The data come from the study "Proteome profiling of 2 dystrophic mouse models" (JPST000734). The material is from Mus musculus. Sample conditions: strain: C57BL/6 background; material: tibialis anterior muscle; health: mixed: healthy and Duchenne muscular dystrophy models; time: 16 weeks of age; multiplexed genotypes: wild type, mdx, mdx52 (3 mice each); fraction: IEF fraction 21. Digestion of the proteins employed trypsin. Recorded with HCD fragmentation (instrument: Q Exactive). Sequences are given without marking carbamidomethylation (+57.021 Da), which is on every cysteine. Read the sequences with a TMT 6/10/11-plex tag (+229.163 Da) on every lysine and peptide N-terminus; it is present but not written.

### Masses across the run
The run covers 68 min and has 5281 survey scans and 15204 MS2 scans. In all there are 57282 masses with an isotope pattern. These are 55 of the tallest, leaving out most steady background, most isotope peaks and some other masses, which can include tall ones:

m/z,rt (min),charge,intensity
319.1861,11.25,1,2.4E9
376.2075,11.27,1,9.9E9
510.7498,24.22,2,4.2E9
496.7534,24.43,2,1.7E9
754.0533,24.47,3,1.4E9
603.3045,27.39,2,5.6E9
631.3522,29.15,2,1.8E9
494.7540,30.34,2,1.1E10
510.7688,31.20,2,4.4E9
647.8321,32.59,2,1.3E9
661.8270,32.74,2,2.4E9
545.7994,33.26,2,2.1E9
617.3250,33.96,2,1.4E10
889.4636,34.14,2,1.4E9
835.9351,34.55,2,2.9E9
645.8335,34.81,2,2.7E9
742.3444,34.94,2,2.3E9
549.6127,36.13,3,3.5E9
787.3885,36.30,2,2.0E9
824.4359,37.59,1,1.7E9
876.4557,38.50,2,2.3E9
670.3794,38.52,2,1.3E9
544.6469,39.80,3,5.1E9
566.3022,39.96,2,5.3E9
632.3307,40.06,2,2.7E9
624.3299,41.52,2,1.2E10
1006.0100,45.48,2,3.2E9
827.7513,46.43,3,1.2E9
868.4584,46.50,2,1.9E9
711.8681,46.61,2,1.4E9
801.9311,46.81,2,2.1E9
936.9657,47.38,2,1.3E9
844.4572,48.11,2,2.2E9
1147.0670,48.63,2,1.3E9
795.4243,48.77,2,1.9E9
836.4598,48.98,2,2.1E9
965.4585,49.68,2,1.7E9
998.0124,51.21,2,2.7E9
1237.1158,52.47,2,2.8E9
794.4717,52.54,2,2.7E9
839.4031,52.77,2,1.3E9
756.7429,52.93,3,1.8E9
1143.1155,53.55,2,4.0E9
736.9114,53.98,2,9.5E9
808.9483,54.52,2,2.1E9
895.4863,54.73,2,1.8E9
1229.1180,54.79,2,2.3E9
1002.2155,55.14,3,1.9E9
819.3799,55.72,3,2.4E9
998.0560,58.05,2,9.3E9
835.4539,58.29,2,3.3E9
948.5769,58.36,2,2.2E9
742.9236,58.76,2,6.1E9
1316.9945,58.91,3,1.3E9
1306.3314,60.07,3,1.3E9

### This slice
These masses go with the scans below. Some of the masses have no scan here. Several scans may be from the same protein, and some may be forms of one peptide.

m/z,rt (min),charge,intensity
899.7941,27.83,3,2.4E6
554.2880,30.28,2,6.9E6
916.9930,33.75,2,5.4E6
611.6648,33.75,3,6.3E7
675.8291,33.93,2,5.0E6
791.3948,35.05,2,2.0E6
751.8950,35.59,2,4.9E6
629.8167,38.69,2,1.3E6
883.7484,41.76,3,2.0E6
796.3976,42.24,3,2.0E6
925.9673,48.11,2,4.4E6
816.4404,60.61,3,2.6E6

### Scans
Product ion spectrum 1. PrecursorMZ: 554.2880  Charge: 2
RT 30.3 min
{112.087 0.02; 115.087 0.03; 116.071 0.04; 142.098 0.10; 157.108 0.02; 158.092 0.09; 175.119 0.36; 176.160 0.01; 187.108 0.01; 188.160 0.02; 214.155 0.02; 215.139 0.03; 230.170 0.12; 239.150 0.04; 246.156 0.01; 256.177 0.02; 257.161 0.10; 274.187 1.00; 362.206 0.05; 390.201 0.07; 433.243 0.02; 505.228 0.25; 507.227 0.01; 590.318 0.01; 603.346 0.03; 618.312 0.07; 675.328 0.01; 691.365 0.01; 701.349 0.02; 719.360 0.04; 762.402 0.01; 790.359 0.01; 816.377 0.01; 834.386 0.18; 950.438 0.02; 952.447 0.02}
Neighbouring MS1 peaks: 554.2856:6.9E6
Peak annotations:
175.119: y1 +R
274.187: y2 +V
603.346: y5 +LTD
390.201: b1 +C
505.228: b2 +D
618.312: b3 +L
719.360: b4 +T
834.386: b5 +D
157.108: y1-H2O
158.092: y1-NH3
256.177: y2-H2O
257.161: y2-NH3
701.349: b4-H2O
816.377: b5-H2O
362.206: a1
590.318: a3
691.365: a4
215.139: int(LT)
112.087: immonium R-NH3
230.170: cleaved tag
Likeliest peptide: CDLTDVR, almost certain, 99%
From: Ras-related protein Rab-22A (Rab22a, P35285)

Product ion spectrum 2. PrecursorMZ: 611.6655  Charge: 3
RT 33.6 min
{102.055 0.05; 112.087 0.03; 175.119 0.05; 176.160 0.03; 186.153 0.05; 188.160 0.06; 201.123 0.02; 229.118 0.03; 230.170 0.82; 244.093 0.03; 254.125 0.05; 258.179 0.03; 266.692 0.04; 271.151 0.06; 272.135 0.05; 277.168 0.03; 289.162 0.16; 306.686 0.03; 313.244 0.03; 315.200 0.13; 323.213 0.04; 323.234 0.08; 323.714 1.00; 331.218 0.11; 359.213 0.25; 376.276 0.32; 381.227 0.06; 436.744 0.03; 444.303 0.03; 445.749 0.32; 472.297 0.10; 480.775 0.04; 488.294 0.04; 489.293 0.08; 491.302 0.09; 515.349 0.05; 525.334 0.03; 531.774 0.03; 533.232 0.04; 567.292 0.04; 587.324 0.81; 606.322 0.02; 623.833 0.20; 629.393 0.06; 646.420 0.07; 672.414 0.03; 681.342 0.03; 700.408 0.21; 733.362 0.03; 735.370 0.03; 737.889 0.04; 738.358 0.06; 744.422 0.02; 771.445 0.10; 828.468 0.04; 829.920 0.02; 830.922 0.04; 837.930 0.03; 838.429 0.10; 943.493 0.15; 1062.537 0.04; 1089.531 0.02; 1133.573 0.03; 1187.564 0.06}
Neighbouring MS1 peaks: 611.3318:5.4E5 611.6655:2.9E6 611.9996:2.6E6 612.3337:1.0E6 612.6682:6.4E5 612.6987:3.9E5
Peak annotations:
376.276: y1 +K
266.692: y2²⁺ +R
646.420: y3 +N
323.714: y3²⁺
381.227: y4²⁺ +D
445.749: y5²⁺ +E
1062.537: y7 +GD
531.774: y7²⁺
1133.573: y8 +A
567.292: y8²⁺
623.833: y9²⁺ +I
681.342: y10²⁺ +D
737.889: y11²⁺ +L
359.213: b1 +E
472.297: b2 +L
587.324: b3 +D
700.408: b4 +I
771.445: b5 +A
828.468: b6 +G
943.493: b7 +D
1187.564: b9 +ED
515.349: y2-NH3
258.179: y2-NH3²⁺
629.393: y3-NH3
315.200: y3-NH3²⁺
744.422: y4-NH3
436.744: y5-H2O²⁺
331.218: a1
444.303: a2
672.414: a4
201.123: int(LD-CO)
229.118: int(LD)
244.093: int(AGD)
271.151: int(NR)
102.055: immonium E
112.087: immonium R-NH3
230.170: cleaved tag
Likeliest peptide: ELDIAGDEDNRK, almost certain, 99%
From: SH3 domain-binding glutamic acid-rich protein (Sh3bgr, Q9WUZ7)

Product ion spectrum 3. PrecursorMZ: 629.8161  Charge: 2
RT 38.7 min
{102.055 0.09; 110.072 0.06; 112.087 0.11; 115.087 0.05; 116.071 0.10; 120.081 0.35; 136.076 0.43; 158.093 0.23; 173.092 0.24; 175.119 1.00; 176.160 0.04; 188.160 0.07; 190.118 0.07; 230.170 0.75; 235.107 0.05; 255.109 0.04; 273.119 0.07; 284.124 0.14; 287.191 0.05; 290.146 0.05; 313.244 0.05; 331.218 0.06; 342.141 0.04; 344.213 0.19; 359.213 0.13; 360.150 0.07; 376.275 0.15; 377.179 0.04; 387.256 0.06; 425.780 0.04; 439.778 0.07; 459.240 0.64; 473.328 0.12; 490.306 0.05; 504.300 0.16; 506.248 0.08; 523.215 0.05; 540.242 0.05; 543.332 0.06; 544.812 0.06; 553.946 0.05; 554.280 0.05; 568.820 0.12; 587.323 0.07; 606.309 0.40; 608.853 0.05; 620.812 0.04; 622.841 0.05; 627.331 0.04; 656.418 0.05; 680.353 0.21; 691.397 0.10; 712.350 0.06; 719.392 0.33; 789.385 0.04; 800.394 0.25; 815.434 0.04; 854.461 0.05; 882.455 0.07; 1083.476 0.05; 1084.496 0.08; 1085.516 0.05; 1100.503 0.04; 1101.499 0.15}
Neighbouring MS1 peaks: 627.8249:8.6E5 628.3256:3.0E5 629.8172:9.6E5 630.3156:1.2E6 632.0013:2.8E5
Peak annotations:
175.119: y1 +R
290.146: y2 +D
377.179: y3 +S
540.242: y4 +Y
800.394: y6 +FL
287.191: b1 +G
344.213: b2 +G
459.240: b3 +D
606.309: b4 +F
719.392: b5 +L
882.455: b6 +Y
158.093: y1-NH3
273.119: y2-NH3
360.150: y3-NH3
523.215: y4-NH3
691.397: a5
854.461: a6
620.812: p-H2O²⁺
112.087: immonium R-NH3
120.081: immonium F
136.076: immonium Y
230.170: cleaved tag
Likeliest peptide: GGDFLYSDR, almost certain, 99%
From: Copper homeostasis protein cutC homolog (Cutc, Q9D8X1)

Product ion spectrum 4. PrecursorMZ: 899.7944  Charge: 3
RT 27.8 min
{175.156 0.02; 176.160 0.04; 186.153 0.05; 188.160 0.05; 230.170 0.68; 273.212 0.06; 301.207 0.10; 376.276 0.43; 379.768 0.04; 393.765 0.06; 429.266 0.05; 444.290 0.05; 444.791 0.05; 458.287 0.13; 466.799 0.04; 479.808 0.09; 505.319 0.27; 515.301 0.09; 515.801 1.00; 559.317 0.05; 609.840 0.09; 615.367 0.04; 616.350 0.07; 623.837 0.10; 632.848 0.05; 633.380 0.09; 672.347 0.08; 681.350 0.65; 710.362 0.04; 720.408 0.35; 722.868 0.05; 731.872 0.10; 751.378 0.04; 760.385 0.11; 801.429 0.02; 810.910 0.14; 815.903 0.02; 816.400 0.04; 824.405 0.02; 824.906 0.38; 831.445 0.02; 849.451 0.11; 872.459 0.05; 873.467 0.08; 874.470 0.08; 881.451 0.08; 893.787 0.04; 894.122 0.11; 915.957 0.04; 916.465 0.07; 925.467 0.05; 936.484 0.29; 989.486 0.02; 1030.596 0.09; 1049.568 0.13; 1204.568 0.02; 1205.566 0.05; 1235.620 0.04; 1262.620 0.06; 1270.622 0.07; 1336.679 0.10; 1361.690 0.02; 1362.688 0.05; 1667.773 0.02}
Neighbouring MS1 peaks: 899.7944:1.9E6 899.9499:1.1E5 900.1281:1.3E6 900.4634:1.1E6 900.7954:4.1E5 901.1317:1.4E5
Peak annotations:
376.276: y1 +K
505.319: y2 +E
633.380: y3 +Q
720.408: y4 +S
849.451: y5 +E
936.484: y6 +S
1049.568: y7 +L
1235.620: y9 +GE
1336.679: y10 +T
1667.773: y13 +SED
301.207: b1 +A
429.266: b2 +Q
393.765: b3²⁺ +K
458.287: b4²⁺ +E
1030.596: b5 +D
515.801: b5²⁺
559.317: b6²⁺ +S
623.837: b7²⁺ +E
1361.690: b8 +D
681.350: b8²⁺
731.872: b9²⁺ +T
760.385: b10²⁺ +G
824.906: b11²⁺ +E
881.451: b12²⁺ +L
989.486: b14²⁺ +SE
615.367: y3-H2O
616.350: y3-NH3
831.445: y5-H2O
672.347: b8-H2O²⁺
722.868: b9-H2O²⁺
751.378: b10-H2O²⁺
815.903: b11-H2O²⁺
816.400: b11-NH3²⁺
915.957: b13-H2O²⁺
273.212: a1
893.787: p-H2O³⁺
894.122: p-NH3³⁺
230.170: cleaved tag
916.465: b13-H2O²⁺ M+1
Likeliest peptide: AQKEDSEDTGELSESQEK, almost certain, 99%
From: SH3 domain-binding glutamic acid-rich protein (Sh3bgr, Q9WUZ7)

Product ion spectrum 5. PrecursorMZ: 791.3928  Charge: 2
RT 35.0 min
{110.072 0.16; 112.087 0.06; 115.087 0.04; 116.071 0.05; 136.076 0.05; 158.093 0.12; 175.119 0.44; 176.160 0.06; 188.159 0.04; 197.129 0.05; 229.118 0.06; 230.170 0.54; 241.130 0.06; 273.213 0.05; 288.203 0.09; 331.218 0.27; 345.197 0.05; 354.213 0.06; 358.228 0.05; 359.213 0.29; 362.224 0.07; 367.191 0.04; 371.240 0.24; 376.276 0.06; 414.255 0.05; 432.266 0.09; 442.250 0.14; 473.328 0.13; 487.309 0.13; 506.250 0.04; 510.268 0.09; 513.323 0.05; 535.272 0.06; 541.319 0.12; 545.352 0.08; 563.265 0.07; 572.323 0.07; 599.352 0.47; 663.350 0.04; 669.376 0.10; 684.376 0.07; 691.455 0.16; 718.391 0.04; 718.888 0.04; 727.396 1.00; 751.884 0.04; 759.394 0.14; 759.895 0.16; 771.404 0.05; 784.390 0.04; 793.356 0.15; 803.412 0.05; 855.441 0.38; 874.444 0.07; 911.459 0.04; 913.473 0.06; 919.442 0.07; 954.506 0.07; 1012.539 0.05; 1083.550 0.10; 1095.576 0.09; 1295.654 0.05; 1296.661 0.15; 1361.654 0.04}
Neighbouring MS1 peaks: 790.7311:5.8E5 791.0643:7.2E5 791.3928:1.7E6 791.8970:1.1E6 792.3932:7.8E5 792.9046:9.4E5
Peak annotations:
175.119: y1 +R
663.350: y5
359.213: b1 +E
506.250: b2 +M(+15.99)
919.442: b6
158.093: y1-NH3
371.240: y3-CH4SO
599.352: y5-CH4SO
913.473: y8-CH4SO
1012.539: y9-CH4SO
442.250: b2-CH4SO
541.319: b3-CH4SO
669.376: b4-CH4SO
855.441: b6-CH4SO
954.506: b7-CH4SO
1083.550: b8-CH4SO
331.218: a1
759.394: p-CH4SO²⁺
112.087: immonium R-NH3
230.170: cleaved tag
759.895: p-CH4SO²⁺ M+1
Likeliest peptide: EM(+15.99)VQADVELM(+15.99)R, highly likely, 90%
From: GDP-mannose 4,6 dehydratase (Gmds, Q8K0C9)

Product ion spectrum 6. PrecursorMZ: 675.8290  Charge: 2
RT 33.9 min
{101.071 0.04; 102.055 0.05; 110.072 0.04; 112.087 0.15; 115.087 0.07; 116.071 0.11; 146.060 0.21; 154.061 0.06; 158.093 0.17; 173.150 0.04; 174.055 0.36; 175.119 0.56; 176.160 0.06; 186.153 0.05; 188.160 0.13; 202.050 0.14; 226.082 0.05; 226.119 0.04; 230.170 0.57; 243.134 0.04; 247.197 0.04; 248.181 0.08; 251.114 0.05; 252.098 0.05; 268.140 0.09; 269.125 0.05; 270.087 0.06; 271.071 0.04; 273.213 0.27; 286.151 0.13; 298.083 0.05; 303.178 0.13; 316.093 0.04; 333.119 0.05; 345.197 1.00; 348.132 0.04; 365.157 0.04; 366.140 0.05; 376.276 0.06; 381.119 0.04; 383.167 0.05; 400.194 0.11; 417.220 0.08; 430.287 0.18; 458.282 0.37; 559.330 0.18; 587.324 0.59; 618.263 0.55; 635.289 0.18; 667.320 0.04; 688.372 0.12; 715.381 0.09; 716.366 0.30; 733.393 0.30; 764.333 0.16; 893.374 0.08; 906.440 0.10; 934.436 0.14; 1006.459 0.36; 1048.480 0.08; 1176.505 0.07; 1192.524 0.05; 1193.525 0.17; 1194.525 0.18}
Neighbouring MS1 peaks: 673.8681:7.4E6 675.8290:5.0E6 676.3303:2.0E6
Peak annotations:
175.119: y1 +R
303.178: y2 +Q
417.220: y3 +N
635.289: y4 +W(+31.99)
764.333: y5 +E
893.374: y6 +E
1006.459: y7 +L
345.197: b1 +D
458.282: b2 +L
587.324: b3 +E
716.366: b4 +E
934.436: b5 +W(+31.99)
1048.480: b6 +N
158.093: y1-NH3
286.151: y2-NH3
400.194: y3-NH3
618.263: y4-NH3
430.287: a2
559.330: a3
688.372: a4
906.440: a5
667.320: p-NH3²⁺
243.134: int(LE)
333.119: int(W(+31.99)N)
101.071: immonium Q
102.055: immonium E
112.087: immonium R-NH3
230.170: cleaved tag
Likeliest peptide: DLEEW(+31.99)NQR, highly likely, 90%
From: Clathrin light chain B (Cltb, Q6IRU5)

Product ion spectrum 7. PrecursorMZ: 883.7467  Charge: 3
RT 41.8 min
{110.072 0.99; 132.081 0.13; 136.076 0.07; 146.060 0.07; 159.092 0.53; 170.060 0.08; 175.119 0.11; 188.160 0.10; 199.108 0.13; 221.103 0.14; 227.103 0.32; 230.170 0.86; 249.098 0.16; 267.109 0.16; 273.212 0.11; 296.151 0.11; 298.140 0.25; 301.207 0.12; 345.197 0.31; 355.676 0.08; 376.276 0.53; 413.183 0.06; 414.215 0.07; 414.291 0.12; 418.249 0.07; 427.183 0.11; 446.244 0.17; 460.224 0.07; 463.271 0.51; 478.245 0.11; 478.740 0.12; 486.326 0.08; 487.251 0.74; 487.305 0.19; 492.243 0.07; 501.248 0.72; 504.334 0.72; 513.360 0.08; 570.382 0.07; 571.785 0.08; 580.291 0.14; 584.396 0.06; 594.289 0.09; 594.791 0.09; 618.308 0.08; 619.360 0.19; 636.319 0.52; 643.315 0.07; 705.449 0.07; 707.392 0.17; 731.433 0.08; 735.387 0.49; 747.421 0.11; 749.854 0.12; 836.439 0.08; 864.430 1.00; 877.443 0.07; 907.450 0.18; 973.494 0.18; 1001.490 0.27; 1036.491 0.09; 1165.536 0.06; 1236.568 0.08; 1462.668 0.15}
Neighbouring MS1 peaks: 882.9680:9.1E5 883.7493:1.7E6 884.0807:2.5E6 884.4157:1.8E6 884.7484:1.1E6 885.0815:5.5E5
Peak annotations:
376.276: y1 +K
504.334: y2 +Q
619.360: y3 +D
747.421: y4 +Q
907.450: y5 +C
1036.491: y6 +E
1165.536: y7 +E
1236.568: y8 +A
1462.668: y10 +PE
345.197: b1 +D
446.244: b2 +T
636.319: b3 +W(+3.99)
735.387: b4 +V
864.430: b5 +E
1001.490: b6 +H
501.248: b6²⁺
594.289: b7²⁺ +W
486.326: y2-H2O
487.305: y2-NH3
618.308: b3-H2O
492.243: b6-H2O²⁺
418.249: a2
707.392: a4
836.439: a5
973.494: a6
199.108: int(PE-CO)
227.103: int(PE)
249.098: int(EH-H2O)
267.109: int(EH)
298.140: int(PEA)
413.183: int(WPE)
427.183: int(PEAE)
110.072: immonium H
159.092: immonium W
230.170: cleaved tag
594.791: b7²⁺ M+1
Likeliest peptide: DTW(+3.99)VEHWPEAEECQDQK, highly likely, 90%
From: Complement C3 (C3, P01027)

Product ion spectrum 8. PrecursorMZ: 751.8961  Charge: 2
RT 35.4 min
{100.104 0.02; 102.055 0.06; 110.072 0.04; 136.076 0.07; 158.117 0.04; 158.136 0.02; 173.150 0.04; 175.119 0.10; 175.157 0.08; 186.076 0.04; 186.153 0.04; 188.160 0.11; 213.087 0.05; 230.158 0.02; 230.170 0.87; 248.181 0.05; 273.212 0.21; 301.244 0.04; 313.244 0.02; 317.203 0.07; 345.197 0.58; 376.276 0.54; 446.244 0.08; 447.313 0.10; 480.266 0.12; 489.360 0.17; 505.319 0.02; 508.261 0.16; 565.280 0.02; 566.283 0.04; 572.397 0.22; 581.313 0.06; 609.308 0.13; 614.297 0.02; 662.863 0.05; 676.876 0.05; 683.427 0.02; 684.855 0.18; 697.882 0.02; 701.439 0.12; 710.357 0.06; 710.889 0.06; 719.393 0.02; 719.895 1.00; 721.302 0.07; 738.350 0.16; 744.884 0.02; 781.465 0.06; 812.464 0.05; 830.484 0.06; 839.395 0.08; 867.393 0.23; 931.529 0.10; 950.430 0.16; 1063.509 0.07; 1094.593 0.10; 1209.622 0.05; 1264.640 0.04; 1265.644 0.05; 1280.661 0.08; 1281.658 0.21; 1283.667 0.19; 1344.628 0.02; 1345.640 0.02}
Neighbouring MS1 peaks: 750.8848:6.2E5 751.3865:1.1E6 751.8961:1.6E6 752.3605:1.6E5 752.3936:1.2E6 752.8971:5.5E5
Peak annotations:
376.276: y1 +K
489.360: y2 +L
345.197: b1 +D
508.261: b2 +Y
609.308: b3 +T
738.350: b4 +E
867.393: b5 +E
572.397: y3-CH4SO
701.439: y4-CH4SO
830.484: y5-CH4SO
931.529: y6-CH4SO
1094.593: y7-CH4SO
950.430: b6-CH4SO
1063.509: b7-CH4SO
317.203: a1
480.266: a2
581.313: a3
710.357: a4
839.395: a5
719.895: p-CH4SO²⁺
102.055: immonium E
136.076: immonium Y
230.170: cleaved tag
Likeliest peptide: DYTEEM(+15.99)LK, almost certain, 99%
From: a variant or close relative of Cardiomyopathy-associated protein 5 (Cmya5, Q70KF4)

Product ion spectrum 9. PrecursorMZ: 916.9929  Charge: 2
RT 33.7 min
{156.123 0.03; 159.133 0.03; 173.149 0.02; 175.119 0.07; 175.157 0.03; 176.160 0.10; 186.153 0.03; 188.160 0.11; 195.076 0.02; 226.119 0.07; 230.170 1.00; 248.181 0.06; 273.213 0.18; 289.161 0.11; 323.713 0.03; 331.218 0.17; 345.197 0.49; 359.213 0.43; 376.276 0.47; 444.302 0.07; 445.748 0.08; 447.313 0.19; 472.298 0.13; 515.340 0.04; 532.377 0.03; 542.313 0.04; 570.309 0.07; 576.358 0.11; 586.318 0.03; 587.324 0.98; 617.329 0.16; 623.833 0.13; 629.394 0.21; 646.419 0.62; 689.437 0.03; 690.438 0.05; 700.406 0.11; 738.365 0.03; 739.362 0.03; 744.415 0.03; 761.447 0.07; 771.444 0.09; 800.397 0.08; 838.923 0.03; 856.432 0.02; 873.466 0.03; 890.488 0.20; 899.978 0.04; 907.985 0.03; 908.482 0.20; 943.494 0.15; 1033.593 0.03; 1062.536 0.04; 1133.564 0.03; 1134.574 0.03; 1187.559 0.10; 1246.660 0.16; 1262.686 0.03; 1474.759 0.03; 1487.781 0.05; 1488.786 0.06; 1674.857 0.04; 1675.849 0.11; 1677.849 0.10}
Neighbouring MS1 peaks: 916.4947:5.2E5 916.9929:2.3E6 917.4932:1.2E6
Same neutral mass as scan 2, at another charge and at about the same time. Recurring here: scan 2's b5, b7, b9, y1, y3, y7, y8 and y9²⁺.
Peak annotations:
376.276: y1 +K
532.377: y2 +R
646.419: y3 +N
761.447: y4 +D
890.488: y5 +E
1062.536: y7 +GD
1133.564: y8 +A
1246.660: y9 +I
623.833: y9²⁺
1474.759: y11 +LD
359.213: b1 +E
472.298: b2 +L
587.324: b3 +D
700.406: b4 +I
771.444: b5 +A
943.494: b7 +GD
1187.559: b9 +ED
629.394: y3-NH3
744.415: y4-NH3
873.466: y5-NH3
331.218: a1
444.302: a2
907.985: p-H2O²⁺
908.482: p-NH3²⁺
230.170: cleaved tag
1134.574: y8 M+1
Likeliest peptide: ELDIAGDEDNRK, almost certain, 99%
From: SH3 domain-binding glutamic acid-rich protein (Sh3bgr, Q9WUZ7)

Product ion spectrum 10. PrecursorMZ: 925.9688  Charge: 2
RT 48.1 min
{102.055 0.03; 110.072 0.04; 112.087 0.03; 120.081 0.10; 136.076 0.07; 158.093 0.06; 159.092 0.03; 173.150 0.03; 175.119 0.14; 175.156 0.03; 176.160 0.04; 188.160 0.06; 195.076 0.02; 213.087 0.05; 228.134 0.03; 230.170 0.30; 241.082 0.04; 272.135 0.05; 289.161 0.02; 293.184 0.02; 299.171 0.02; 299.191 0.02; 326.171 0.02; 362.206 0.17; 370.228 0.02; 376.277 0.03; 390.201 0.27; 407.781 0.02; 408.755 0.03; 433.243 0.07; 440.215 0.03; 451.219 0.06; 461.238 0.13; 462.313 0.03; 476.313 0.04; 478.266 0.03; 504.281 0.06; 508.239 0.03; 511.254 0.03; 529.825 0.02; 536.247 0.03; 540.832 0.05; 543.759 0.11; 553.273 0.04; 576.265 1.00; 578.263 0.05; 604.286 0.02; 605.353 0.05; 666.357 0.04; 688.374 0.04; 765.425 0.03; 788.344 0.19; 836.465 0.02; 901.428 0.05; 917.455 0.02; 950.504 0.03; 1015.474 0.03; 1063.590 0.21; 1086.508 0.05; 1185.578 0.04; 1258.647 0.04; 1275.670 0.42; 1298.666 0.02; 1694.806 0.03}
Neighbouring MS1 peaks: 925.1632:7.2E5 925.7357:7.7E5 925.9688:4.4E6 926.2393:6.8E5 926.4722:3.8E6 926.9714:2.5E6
Peak annotations:
175.119: y1 +R
289.161: y2 +N
553.273: y4 +YT
666.357: y5 +L
765.425: y6 +V
836.465: y7 +A
950.504: y8 +N
1063.590: y9 +L
1275.670: y11 +PD
390.201: b1 +C
461.238: b2 +A
576.265: b3 +D
788.344: b5 +PD
901.428: b6 +L
1015.474: b7 +N
1086.508: b8 +A
1185.578: b9 +V
1298.666: b10 +L
158.093: y1-NH3
272.135: y2-NH3
536.247: y4-NH3
1258.647: y11-NH3
362.206: a1
433.243: a2
917.455: p-NH3²⁺
213.087: int(DP)
228.134: int(LN)
299.171: int(LNA)
326.171: int(PDL)
440.215: int(PDLN)
511.254: int(PDLNA)
112.087: immonium R-NH3
136.076: immonium Y
230.170: cleaved tag
Likeliest peptide: CADPDLNAVLYTNR, almost certain, 99%
From: Tetratricopeptide repeat protein 4 (Ttc4, Q8R3H9)

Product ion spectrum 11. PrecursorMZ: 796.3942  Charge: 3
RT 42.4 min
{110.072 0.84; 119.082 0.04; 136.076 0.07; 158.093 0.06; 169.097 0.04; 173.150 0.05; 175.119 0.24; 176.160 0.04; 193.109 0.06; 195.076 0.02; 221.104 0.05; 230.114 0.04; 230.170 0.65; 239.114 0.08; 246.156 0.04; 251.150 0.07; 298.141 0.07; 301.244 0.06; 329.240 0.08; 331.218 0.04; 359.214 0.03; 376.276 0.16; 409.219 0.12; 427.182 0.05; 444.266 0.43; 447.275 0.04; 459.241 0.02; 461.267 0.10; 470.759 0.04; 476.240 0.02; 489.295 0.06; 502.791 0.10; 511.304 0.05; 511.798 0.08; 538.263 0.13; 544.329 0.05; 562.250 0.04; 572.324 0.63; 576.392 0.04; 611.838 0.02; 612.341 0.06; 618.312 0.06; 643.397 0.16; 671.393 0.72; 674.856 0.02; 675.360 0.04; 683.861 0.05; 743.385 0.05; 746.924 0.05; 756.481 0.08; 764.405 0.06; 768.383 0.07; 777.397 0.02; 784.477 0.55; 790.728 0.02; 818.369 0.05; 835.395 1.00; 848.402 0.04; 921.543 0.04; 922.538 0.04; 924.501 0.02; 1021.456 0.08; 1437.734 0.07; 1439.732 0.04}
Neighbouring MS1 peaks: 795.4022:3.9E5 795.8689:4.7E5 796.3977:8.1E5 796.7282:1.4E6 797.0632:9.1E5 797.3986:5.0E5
Peak annotations:
175.119: y1 +R
246.156: y2 +A
409.219: y3 +Y
538.263: y4 +E
835.395: y7 +PAE
1021.456: y9 +AD
329.240: b1 +V
444.266: b2 +D
572.324: b3 +Q
671.393: b4 +V
784.477: b5 +L
921.543: b6 +H
461.267: b6²⁺
511.798: b7²⁺ +T
683.861: b10²⁺ +QTD
158.093: y1-NH3
818.369: y7-NH3
502.791: b7-H2O²⁺
674.856: b10-H2O²⁺
768.383: b12-NH3²⁺
301.244: a1
544.329: a3
643.397: a4
756.481: a5
169.097: int(PA)
221.104: int(HT-H2O)
230.114: int(TQ)
239.114: int(HT)
251.150: int(LH)
298.141: int(PAE)
427.182: int(PAEE)
110.072: immonium H
136.076: immonium Y
230.170: cleaved tag
Likeliest peptide: VDQVLHTQTDADPAEEYAR, almost certain, 99%
From: Thimet oligopeptidase (Thop1, Q8C1A5)

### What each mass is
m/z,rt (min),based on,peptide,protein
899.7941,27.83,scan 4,AQKEDSEDTGELSESQEK,Sh3bgr
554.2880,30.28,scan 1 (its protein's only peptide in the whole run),CDLTDVR,Rab22a (rests on one peptide)
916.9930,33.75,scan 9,ELDIAGDEDNRK,Sh3bgr
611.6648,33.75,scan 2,ELDIAGDEDNRK,Sh3bgr
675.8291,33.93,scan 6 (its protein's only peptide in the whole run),DLEEW(+31.99)NQR,Cltb (rests on one peptide)
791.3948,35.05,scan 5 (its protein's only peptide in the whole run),EM(+15.99)VQADVELM(+15.99)R,Gmds (rests on one peptide)
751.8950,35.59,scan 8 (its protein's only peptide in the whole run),DYTEEM(+15.99)LK,a variant or close relative of Cmya5 (rests on one peptide)
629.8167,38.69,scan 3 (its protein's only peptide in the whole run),GGDFLYSDR,Cutc (rests on one peptide)
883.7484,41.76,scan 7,DTW(+3.99)VEHWPEAEECQDQK,C3
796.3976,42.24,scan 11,VDQVLHTQTDADPAEEYAR,Thop1
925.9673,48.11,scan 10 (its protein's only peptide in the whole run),CADPDLNAVLYTNR,Ttc4 (rests on one peptide)
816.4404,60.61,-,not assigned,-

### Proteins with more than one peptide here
- Scans 2, 4 and 9: 2 peptides of SH3 domain-binding glutamic acid-rich protein (Sh3bgr, Q9WUZ7). These scans cover residues 36-47 and 141-158 of its 214 residues.